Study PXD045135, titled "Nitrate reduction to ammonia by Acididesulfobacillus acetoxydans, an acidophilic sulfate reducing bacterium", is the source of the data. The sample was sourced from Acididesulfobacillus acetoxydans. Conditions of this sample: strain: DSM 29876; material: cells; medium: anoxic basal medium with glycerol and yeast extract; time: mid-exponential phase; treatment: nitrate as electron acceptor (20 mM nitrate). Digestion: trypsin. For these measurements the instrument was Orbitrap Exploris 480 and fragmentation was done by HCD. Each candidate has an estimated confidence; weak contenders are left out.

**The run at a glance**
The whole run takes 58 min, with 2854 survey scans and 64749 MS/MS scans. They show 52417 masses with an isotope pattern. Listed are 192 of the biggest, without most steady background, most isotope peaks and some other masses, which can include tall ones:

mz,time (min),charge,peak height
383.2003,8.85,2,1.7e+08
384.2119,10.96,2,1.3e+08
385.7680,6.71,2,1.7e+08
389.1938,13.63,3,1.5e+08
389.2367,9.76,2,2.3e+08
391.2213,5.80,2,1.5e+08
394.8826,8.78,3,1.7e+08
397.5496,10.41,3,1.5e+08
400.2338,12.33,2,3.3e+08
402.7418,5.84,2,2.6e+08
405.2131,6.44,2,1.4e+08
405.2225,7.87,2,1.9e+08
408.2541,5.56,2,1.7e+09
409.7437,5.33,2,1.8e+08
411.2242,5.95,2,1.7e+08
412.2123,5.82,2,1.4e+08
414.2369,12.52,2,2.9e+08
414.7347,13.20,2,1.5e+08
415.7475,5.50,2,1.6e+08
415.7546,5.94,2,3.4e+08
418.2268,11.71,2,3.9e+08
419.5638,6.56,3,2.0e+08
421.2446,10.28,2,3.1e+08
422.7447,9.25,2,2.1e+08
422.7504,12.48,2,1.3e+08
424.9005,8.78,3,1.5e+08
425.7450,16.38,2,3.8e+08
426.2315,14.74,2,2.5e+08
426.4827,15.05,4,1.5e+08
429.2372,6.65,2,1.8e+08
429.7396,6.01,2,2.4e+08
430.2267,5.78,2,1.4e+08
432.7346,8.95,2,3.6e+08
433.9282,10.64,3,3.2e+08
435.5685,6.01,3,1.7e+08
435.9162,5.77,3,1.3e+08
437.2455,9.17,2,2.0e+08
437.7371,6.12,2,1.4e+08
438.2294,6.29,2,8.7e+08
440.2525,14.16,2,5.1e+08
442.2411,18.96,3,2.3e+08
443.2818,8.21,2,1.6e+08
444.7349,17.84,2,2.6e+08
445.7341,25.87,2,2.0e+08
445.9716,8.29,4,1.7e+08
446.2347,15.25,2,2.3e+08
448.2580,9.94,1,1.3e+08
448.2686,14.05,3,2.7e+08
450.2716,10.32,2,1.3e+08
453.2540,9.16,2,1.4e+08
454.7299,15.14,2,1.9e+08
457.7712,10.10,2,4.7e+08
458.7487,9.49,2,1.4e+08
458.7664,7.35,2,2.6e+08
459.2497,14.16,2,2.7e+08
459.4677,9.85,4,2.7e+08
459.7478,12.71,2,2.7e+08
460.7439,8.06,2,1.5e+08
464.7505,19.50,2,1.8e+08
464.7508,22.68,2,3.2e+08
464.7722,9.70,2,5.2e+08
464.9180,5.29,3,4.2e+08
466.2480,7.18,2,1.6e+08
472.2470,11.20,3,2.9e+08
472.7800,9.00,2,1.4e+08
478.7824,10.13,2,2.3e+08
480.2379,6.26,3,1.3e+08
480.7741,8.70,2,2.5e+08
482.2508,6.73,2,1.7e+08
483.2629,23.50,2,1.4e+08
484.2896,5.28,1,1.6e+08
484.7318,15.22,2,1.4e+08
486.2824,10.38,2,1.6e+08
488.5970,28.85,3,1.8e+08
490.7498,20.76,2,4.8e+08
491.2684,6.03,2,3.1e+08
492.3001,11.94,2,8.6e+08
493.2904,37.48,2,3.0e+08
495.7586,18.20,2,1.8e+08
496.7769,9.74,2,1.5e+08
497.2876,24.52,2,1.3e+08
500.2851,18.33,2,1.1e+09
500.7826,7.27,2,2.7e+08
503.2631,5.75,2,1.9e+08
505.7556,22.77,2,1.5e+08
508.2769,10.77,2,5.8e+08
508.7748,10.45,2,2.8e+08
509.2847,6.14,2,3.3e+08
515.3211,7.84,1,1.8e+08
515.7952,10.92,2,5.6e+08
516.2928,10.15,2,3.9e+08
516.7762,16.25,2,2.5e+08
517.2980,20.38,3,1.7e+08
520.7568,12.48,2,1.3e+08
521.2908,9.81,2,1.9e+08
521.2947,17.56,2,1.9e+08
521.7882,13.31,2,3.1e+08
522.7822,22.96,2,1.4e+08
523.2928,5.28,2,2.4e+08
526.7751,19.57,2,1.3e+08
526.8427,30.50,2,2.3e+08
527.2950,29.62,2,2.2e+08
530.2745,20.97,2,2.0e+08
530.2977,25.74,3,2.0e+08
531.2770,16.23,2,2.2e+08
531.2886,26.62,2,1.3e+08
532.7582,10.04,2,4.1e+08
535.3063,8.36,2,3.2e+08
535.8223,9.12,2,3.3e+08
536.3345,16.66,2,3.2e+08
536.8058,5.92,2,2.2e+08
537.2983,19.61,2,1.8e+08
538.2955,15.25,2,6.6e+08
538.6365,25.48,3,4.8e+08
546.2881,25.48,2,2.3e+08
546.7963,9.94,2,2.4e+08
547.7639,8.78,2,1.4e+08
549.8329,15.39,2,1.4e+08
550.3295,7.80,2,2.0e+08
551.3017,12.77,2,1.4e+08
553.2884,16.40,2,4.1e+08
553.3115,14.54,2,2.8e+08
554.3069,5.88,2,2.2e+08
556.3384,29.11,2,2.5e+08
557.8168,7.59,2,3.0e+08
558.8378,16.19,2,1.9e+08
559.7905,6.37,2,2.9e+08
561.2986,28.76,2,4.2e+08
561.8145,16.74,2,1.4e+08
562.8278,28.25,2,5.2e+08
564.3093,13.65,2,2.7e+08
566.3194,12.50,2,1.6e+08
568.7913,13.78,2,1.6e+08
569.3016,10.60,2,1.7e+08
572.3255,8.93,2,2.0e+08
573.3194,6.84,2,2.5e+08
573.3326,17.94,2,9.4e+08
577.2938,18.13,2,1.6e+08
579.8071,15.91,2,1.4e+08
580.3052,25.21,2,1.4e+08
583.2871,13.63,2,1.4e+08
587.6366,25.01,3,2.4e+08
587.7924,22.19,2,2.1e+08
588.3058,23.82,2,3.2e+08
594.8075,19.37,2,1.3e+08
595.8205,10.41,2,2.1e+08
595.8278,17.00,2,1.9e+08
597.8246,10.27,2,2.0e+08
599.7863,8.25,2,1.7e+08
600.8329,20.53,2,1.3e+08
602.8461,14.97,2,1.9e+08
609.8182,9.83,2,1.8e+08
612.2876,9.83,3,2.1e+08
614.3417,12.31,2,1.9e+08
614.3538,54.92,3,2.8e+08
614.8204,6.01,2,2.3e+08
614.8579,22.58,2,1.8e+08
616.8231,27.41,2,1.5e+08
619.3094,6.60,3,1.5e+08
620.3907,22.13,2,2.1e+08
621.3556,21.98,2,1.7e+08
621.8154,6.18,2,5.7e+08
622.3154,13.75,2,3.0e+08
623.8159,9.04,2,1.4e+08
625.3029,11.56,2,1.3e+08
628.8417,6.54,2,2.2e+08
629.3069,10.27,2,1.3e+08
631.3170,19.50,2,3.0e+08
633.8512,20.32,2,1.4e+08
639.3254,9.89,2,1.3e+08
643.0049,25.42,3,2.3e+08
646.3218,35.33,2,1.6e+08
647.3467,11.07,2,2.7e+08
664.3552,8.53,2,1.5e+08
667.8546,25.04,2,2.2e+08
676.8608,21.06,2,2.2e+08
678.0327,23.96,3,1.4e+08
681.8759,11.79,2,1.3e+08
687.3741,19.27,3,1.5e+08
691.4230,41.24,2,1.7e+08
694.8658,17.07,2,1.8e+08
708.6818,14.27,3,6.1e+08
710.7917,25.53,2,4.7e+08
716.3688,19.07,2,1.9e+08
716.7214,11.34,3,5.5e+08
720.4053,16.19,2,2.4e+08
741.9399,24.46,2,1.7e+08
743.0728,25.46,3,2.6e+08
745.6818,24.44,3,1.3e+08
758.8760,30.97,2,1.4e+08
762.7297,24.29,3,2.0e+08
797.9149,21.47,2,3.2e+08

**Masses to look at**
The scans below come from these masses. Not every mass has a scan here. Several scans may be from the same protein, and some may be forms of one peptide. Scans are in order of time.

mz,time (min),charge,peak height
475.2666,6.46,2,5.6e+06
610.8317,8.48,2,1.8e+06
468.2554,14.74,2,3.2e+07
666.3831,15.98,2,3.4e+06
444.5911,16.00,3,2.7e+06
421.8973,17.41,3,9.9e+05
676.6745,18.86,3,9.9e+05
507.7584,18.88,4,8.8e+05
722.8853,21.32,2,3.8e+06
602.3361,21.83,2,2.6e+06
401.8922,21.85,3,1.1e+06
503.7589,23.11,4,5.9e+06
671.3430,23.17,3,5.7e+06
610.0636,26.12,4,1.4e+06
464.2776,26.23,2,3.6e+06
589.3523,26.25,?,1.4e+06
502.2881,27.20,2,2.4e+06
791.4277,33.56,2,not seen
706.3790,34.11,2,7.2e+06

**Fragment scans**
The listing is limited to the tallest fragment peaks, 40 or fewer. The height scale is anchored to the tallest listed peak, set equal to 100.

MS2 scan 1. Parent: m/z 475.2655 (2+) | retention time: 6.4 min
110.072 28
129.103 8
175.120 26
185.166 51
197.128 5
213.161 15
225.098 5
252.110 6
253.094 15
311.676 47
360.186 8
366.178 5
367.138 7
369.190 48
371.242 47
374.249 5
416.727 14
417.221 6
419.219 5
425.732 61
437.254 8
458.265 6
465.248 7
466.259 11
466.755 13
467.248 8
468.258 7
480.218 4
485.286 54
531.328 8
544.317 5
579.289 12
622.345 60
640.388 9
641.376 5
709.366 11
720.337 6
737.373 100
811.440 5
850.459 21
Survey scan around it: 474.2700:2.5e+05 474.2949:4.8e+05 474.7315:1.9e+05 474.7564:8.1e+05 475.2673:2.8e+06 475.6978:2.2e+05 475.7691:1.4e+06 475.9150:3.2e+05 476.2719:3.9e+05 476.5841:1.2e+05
Assigned peaks:
y1	175.120
y3	371.242
y4	485.286
y5	622.345
y5(2+)	311.676
y6	737.373
y6(2+)	369.190
y7	850.459
y7(2+)	425.732
b2	213.161
b4	465.248
b5	579.289
y4-NH3	468.258
y6-H2O(2+)	360.186
y7-H2O(2+)	416.727
y7-NH3(2+)	417.221
a2	185.166
a4	437.254
precursor-H2O(2+)	466.259
precursor-NH3(2+)	466.755
int. PV	197.128
int. DH-CO	225.098
int. HN	252.110
int. DH	253.094
int. LDH	366.178
int. DHN	367.138
imm H	110.072
Peptide candidates:
  VLDHNPVR (very high, 99%)

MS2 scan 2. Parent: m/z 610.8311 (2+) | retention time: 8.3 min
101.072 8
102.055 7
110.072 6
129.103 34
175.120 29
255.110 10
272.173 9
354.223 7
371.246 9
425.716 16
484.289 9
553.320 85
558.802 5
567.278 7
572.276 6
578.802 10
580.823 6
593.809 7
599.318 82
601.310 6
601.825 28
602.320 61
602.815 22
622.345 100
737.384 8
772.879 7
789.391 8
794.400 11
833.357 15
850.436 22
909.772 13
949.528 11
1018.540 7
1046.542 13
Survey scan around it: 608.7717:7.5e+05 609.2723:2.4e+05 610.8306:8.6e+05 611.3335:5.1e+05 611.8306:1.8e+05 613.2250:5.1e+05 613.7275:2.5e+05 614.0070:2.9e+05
Compared with scan 1, the neutral mass is about 271.13 Da heavier. Recurring here: that scan's y1, y3, y5 and y6. Shifted by that mass: that scan's b2 to 484.289 (b4 here).
Assigned peaks:
y1	175.120
y3	371.246
y5	622.345
y6	737.384
y8	949.528
y9(2+)	553.320
b4	484.289
b5	599.318
b7(2+)	425.716
b9	1046.542
b2-NH3	255.110
precursor-H2O(2+)	601.825
precursor-NH3(2+)	602.320
imm H	110.072
Peptide candidates:
  DRVLDHNPVR (very high, 99%)

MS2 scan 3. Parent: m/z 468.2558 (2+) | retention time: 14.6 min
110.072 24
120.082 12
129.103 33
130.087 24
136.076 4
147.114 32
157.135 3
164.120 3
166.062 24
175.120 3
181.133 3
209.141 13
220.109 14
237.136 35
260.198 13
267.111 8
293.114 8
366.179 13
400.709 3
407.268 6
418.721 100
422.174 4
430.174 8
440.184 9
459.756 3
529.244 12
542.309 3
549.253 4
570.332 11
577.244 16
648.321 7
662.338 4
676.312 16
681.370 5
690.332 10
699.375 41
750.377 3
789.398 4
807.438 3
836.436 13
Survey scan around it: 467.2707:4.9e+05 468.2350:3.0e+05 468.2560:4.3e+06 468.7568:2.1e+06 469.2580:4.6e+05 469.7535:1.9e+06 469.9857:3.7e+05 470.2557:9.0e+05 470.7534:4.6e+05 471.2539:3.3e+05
Assigned peaks:
y1	147.114
y2	260.198
y3	407.268
y4	570.332
y5	699.375
y6	836.436
y6(2+)	418.721
b2	237.136
b3	366.179
b4	529.244
b5	676.312
b6	789.398
y1-H2O	129.103
y1-NH3	130.087
y5-H2O	681.370
a2	209.141
a5	648.321
int. HE	267.111
int. EY	293.114
int. EYF-H2O	422.174
int. HEY	430.174
int. EYF	440.184
int. HEYF	577.244
imm H	110.072
imm F	120.082
imm Y	136.076
Peptide candidates:
  VHEYFLK (very high, 99%)

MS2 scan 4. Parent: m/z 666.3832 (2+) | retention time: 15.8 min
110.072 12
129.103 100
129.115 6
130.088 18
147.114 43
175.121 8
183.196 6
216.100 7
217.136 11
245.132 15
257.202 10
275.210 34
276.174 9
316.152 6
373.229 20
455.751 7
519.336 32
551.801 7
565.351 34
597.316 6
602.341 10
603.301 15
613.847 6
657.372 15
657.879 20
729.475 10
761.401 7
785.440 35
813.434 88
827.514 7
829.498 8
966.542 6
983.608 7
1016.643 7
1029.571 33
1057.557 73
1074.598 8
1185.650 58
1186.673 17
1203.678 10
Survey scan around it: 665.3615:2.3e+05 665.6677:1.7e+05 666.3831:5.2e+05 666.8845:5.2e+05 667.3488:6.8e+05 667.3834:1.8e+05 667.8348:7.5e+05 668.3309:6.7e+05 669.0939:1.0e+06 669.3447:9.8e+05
Assigned peaks:
y1	147.114
y2	275.210
y4	519.336
y6	729.475
y9(2+)	565.351
b3	316.152
b5	603.301
b7	813.434
b8(2+)	455.751
b9	1057.557
b10	1185.650
y1-H2O	129.103
y1-NH3	130.088
y2-H2O	257.202
a7	785.440
precursor-H2O(2+)	657.372
precursor-NH3(2+)	657.879
int. IM	245.132
int. FK	276.174
int. PFK	373.229
imm R	129.115
Peptide candidates:
  SDIMRPIPFKK (very high, 99%)

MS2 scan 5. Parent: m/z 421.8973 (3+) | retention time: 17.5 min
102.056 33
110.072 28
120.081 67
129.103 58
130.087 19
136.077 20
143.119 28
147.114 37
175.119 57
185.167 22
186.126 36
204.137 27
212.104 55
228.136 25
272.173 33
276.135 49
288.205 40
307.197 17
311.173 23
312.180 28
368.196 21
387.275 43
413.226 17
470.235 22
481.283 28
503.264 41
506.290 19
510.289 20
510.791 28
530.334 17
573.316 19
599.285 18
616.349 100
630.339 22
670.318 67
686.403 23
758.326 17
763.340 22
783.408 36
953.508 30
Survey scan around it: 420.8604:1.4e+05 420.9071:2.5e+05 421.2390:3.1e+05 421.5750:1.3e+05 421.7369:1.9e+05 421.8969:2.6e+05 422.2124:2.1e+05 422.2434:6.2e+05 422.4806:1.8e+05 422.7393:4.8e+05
Assigned peaks:
y1	147.114
y2	204.137
y4	470.235
y5	599.285
y6	670.318
y7	783.408
y9	953.508
b2	212.104
b3	311.173
b4	368.196
b5	481.283
y1-H2O	129.103
y1-NH3	130.087
y2-H2O	186.126
imm E	102.056
imm H	110.072
Peptide candidates:
  PNVGILAEHEGK (very high, 99%)

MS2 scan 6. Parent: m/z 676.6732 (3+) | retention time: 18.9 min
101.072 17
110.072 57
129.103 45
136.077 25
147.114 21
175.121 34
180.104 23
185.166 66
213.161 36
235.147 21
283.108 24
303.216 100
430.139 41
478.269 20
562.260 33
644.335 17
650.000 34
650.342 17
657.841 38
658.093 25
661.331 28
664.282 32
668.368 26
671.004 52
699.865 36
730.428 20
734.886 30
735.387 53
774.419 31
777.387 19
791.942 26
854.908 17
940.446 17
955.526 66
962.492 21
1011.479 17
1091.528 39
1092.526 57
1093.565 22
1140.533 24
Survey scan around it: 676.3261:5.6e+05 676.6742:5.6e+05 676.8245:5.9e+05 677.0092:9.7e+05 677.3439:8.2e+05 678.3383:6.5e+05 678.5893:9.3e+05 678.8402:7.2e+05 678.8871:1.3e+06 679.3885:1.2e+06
Assigned peaks:
y1	175.121
y2	303.216
y8	955.526
y8(2+)	478.269
y13(2+)	734.886
b3-NH3	283.108
b4-NH3	430.139
a1	101.072
precursor-NH3(3+)	671.004
imm H	110.072
y13(2+) isotope	735.387
Peptide candidates:
  QGNM[Oxidation]LASAFHPELTPDKR (low, 60%)

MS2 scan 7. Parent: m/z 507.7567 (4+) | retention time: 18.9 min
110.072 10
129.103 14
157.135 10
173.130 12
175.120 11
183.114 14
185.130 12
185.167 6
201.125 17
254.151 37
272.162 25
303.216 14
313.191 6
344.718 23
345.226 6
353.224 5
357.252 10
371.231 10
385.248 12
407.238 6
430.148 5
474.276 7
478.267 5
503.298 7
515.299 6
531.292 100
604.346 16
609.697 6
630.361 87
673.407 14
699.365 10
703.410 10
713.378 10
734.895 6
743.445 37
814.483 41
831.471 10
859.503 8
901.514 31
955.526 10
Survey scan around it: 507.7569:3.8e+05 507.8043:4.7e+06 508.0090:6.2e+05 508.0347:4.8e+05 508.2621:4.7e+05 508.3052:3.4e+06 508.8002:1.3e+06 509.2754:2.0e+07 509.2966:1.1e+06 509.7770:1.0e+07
Assigned peaks:
y1	175.120
y2	303.216
y4	515.299
y8	955.526
y8(2+)	478.267
y12(2+)	699.365
y13(2+)	734.895
b4-NH3	430.148
imm H	110.072
Peptide candidates:
  QGNM[Oxidation]LASAFHPELTPDKR (high, 90%)
Likely interfering peptide: LSALVGEAVR, charge 2, m/z 507.80; its peaks: b2 201.125, b3 272.162, y3 345.226, b4 385.248, y5 531.292, y6 630.361, y7 743.445, y8 814.483, y9 901.514

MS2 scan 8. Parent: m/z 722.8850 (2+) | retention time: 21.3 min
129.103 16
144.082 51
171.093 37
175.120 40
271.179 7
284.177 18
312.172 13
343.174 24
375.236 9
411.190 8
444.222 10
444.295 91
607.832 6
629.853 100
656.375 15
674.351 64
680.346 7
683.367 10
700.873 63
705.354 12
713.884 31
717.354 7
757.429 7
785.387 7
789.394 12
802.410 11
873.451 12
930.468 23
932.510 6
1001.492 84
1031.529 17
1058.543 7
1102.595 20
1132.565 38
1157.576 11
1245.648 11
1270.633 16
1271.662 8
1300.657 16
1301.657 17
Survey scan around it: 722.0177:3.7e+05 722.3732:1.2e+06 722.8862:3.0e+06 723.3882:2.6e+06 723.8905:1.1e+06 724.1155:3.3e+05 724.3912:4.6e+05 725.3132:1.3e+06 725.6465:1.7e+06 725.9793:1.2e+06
Assigned peaks:
y1	175.120
y4	444.295
y6	656.375
y7	757.429
y10	1102.595
y11(2+)	629.853
b3	343.174
b4	444.222
b7	789.394
b11	1157.576
y2-NH3	271.179
precursor-H2O(2+)	713.884
Peptide candidates:
  ADRTPFTPDGVLR (very high, 99%)

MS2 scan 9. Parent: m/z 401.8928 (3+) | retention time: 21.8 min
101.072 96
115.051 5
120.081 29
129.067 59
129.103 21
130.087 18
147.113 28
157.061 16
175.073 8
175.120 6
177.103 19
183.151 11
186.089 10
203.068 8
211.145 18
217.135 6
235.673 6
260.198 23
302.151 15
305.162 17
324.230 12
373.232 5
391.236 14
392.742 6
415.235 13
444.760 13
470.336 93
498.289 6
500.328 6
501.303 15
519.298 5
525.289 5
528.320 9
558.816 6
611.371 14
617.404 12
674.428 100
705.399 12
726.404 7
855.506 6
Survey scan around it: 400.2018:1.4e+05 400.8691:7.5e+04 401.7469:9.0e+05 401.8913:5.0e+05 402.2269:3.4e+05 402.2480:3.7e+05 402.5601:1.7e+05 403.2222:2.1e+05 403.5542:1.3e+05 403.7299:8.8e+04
Compared with scan 4, this peptide measures about 128.10 Da lighter. Recurring here: that scan's y1. Shifted by that mass, divided by the ion's charge: scan 4's y4 to 391.236 (y3 here), y9(2+) to 501.303 (y8(2+) here).
Assigned peaks:
y1	147.113
y3	391.236
y7(2+)	444.760
y8(2+)	501.303
y9(2+)	558.816
b2	203.068
b5(2+)	302.151
y1-H2O	129.103
y1-NH3	130.087
a2	175.073
imm F	120.081
Peptide candidates:
  SDIMRPIPFK (very high, 99%)
Likely interfering peptide: GAGFPIIK, charge 2, m/z 401.75; its peaks: b2 129.067, b3 186.089, y2 260.198, y4 470.336, y5 617.404, y6 674.428

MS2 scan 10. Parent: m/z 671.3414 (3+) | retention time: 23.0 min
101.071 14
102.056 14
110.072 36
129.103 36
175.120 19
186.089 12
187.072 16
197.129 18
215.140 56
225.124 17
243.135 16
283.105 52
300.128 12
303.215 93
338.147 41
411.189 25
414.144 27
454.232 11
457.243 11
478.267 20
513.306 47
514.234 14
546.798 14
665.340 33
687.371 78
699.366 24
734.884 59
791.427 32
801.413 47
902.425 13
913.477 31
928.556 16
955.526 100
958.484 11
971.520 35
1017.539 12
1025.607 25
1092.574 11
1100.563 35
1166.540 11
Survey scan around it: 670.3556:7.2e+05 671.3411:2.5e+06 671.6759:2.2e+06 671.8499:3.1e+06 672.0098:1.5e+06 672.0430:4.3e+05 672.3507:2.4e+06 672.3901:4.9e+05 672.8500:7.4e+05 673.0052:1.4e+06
Against scan 7, the neutral mass is about 16.00 Da lighter. The peaks in common include that scan's y1, y2, y8, y8(2+), y12(2+) and y13(2+).
Assigned peaks:
y1	175.120
y2	303.215
y8	955.526
y8(2+)	478.267
y9(2+)	546.798
y12(2+)	699.366
y13(2+)	734.884
y14(2+)	791.427
b2	186.089
b3	300.128
b3-NH3	283.105
b4-NH3	414.144
b9-H2O	902.425
a1	101.071
precursor-H2O(3+)	665.340
int. LT-H2O	197.129
int. LT	215.140
imm E	102.056
imm H	110.072
Peptide candidates:
  QGNMLASAFHPELTPDKR (very high, 99%)
Likely interfering peptide: ELEGLNPENLKS, charge 2, m/z 671.85; its peaks: b2 243.135, y6 687.371, y7 801.413, y9 971.520, y10 1100.563

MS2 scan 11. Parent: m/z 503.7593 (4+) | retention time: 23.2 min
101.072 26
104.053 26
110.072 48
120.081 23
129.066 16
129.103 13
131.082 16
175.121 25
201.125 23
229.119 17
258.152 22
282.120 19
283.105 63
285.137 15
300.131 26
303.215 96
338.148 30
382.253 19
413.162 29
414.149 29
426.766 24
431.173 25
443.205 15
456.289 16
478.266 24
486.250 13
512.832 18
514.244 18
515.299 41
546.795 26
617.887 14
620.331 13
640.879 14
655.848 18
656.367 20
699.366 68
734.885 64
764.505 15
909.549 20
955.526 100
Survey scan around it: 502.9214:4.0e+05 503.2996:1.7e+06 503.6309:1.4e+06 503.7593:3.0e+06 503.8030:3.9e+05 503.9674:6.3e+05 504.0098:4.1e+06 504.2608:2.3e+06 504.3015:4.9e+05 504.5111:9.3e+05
Same neutral mass as scan 10, at another charge and at about the same time. Shared peaks include scan 10's b3, y1, y2, y8, y8(2+), y9(2+), y12(2+) and y13(2+).
Assigned peaks:
y1	175.121
y2	303.215
y4	515.299
y4(2+)	258.152
y8	955.526
y8(2+)	478.266
y9(2+)	546.795
y10(2+)	620.331
y11(2+)	655.848
y12(2+)	699.366
y13(2+)	734.885
b3	300.131
b4	431.173
b3-H2O	282.120
b3-NH3	283.105
b4-H2O	413.162
b4-NH3	414.149
a1	101.072
int. FH	285.137
int. SAFH	443.205
imm M	104.053
imm H	110.072
imm F	120.081
Peptide candidates:
  QGNMLASAFHPELTPDKR (very high, 99%)

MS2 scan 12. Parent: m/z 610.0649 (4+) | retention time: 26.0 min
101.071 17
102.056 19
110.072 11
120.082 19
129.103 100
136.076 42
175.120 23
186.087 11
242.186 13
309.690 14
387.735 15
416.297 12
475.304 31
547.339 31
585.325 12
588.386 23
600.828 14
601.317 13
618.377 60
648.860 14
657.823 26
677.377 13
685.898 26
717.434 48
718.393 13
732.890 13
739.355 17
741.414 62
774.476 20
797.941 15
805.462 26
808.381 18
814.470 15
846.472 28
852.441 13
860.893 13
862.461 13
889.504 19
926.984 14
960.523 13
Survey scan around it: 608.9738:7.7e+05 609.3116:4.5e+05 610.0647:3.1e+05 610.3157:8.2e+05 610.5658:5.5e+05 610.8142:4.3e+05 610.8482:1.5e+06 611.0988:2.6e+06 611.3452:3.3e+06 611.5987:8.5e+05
Assigned peaks:
y1	175.120
y3	416.297
y4	547.339
y5	618.377
y5(2+)	309.690
y6	717.434
y7	774.476
y7(2+)	387.735
y8	889.504
y9	960.523
y15(2+)	852.441
b2	242.186
b11(2+)	657.823
b12(2+)	739.355
b15(2+)	860.893
imm Q	101.071
imm E	102.056
imm H	110.072
imm F	120.082
imm Y	136.076
Peptide candidates:
  LKEESFSHDLQYADGVAMLKR (very high, 99%)

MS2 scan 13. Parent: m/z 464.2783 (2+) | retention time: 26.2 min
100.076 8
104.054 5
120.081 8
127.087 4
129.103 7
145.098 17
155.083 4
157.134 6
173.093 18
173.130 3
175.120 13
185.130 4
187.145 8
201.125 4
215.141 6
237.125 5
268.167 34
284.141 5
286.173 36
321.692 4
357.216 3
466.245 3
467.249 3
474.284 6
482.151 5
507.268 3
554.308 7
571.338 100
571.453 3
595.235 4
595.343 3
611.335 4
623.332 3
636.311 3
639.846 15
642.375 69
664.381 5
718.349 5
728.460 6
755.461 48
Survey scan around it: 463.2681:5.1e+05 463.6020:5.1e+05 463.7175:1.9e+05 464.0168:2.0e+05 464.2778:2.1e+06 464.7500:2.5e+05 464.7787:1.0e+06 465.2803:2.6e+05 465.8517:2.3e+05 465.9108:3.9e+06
Assigned peaks:
y1	175.120
y3	474.284
y4	571.338
y5	642.375
y5(2+)	321.692
y6	755.461
b2	173.093
b3	286.173
b4	357.216
y4-NH3	554.308
b2-H2O	155.083
b3-H2O	268.167
a2	145.098
int. IA-CO	157.134
int. IA	185.130
int. TI-CO	187.145
int. TI	215.141
int. PW	284.141
Peptide candidates:
  ATIAPWIR (very high, 99%)

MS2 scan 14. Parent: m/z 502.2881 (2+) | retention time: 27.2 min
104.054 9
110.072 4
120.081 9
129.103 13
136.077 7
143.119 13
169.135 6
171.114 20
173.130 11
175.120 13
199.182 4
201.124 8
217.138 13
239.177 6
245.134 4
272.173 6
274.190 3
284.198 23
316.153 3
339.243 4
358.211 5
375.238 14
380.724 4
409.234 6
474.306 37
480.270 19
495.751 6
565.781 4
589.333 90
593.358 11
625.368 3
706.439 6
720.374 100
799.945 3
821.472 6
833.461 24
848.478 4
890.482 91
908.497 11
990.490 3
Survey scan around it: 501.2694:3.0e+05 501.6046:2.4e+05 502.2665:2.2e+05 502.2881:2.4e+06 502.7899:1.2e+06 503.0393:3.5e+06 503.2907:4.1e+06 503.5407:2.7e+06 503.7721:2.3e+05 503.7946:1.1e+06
Assigned peaks:
y1	175.120
y2	274.190
y3	375.238
y4	474.306
y5	589.333
y6	720.374
y7	833.461
y8	890.482
b2	171.114
b3	284.198
y3-NH3	358.211
a2	143.119
int. LM-CO	217.138
int. LM	245.134
int. DVT	316.153
imm M	104.054
Peptide candidates:
  LGLMDVTVR (very high, 99%)
Likely interfering peptide: LSIPTKANLYSDLIAHPR, charge 4, m/z 503.04; its peaks: b2 201.124, y2 272.173, y3 409.234, y4 480.270, y5 593.358, y6 706.439, y7 821.472, y8 908.497

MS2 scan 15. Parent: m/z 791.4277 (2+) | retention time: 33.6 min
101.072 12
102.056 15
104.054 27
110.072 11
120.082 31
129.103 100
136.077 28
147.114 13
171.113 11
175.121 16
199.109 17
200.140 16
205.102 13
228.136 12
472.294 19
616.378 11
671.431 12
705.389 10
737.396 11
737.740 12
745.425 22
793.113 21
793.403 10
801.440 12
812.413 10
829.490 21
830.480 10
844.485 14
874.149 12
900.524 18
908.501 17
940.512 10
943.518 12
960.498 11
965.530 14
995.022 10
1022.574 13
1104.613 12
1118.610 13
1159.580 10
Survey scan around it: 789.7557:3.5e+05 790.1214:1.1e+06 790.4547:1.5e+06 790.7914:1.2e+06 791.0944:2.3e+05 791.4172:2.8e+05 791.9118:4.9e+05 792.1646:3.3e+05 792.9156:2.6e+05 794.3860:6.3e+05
Assigned peaks: -
Peptide candidates: none found

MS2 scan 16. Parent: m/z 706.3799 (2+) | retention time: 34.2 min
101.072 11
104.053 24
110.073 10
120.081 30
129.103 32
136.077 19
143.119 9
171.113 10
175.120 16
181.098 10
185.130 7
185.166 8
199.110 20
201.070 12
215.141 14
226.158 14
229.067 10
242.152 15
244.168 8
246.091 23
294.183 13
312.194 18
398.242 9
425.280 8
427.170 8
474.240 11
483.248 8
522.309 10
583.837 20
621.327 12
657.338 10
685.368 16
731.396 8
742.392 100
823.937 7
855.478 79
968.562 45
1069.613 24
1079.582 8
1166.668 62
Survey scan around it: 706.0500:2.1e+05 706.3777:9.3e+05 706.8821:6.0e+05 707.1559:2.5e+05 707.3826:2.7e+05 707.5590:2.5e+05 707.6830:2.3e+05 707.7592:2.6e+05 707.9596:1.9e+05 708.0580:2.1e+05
Assigned peaks:
y1	175.120
y4	522.309
y5	685.368
y6	742.392
y7	855.478
y8	968.562
y9	1069.613
y10	1166.668
y10(2+)	583.837
b2	246.091
b2-NH3	229.067
b4-NH3	427.170
int. LG-CO	143.119
int. LG	171.113
int. PT-H2O	181.098
int. PT	199.110
int. TL	215.141
int. PTL-H2O	294.183
int. PTL	312.194
int. PTLL	425.280
imm M	104.053
imm F	120.081
imm Y	136.077
Peptide candidates:
  MNPTLLGYTFVR (very high, 99%)

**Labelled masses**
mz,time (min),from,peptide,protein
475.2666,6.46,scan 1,VLDHNPVR,DUF1847 domain-containing protein (A0A8S0WPG0)
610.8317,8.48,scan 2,DRVLDHNPVR,DUF1847 domain-containing protein (A0A8S0WPG0)
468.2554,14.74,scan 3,VHEYFLK,pdxT
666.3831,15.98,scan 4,SDIMRPIPFKK,"Selenate reductase, YgfK subunit (A0A8S0Y4I8)"
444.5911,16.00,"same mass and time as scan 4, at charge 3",SDIMRPIPFKK,"Selenate reductase, YgfK subunit (A0A8S0Y4I8)"
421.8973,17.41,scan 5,PNVGILAEHEGK,pdxT
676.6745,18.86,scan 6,QGNM[Oxidation]LASAFHPELTPDKR (uncertain),"pdxT, if the peptide is right"
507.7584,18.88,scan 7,QGNM[Oxidation]LASAFHPELTPDKR,pdxT
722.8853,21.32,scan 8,ADRTPFTPDGVLR,DUF1847 domain-containing protein (A0A8S0WPG0)
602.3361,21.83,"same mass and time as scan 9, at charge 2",SDIMRPIPFK,"Selenate reductase, YgfK subunit (A0A8S0Y4I8)"
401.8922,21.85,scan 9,SDIMRPIPFK,"Selenate reductase, YgfK subunit (A0A8S0Y4I8)"
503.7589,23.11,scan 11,QGNMLASAFHPELTPDKR,pdxT
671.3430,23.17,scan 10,QGNMLASAFHPELTPDKR,pdxT
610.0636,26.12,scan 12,LKEESFSHDLQYADGVAMLKR,"Selenate reductase, YgfK subunit (A0A8S0Y4I8)"
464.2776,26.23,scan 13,ATIAPWIR,Nitrate reductase (A0A8S0Y2E4)
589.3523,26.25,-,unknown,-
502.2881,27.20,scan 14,LGLMDVTVR,pdxT
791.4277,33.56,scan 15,unknown,-
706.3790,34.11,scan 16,MNPTLLGYTFVR,"Selenate reductase, YgfK subunit (A0A8S0Y4I8)"

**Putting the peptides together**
- Scans 1, 2 and 8: 3 peptides of DUF1847 domain-containing protein (DEACI_2565, A0A8S0WPG0). These scans cover residues 64-76 and 194-203 of its 207 residues.
- Scans 3, 5, 7, 10, 11 and 14: 4 peptides of Pyridoxal 5'-phosphate synthase subunit PdxT (pdxT, A0A8S0XUY0). These scans cover residues 89-97, 137-148 and 154-178 of its 184 residues. Scan 6 may belong here too.
- Scans 4, 9, 12 and 16: 4 peptides of Selenate reductase, YgfK subunit (DEACI_0297, A0A8S0Y4I8). These scans cover residues 2-12, 245-256 and 269-289 of its 1058 residues.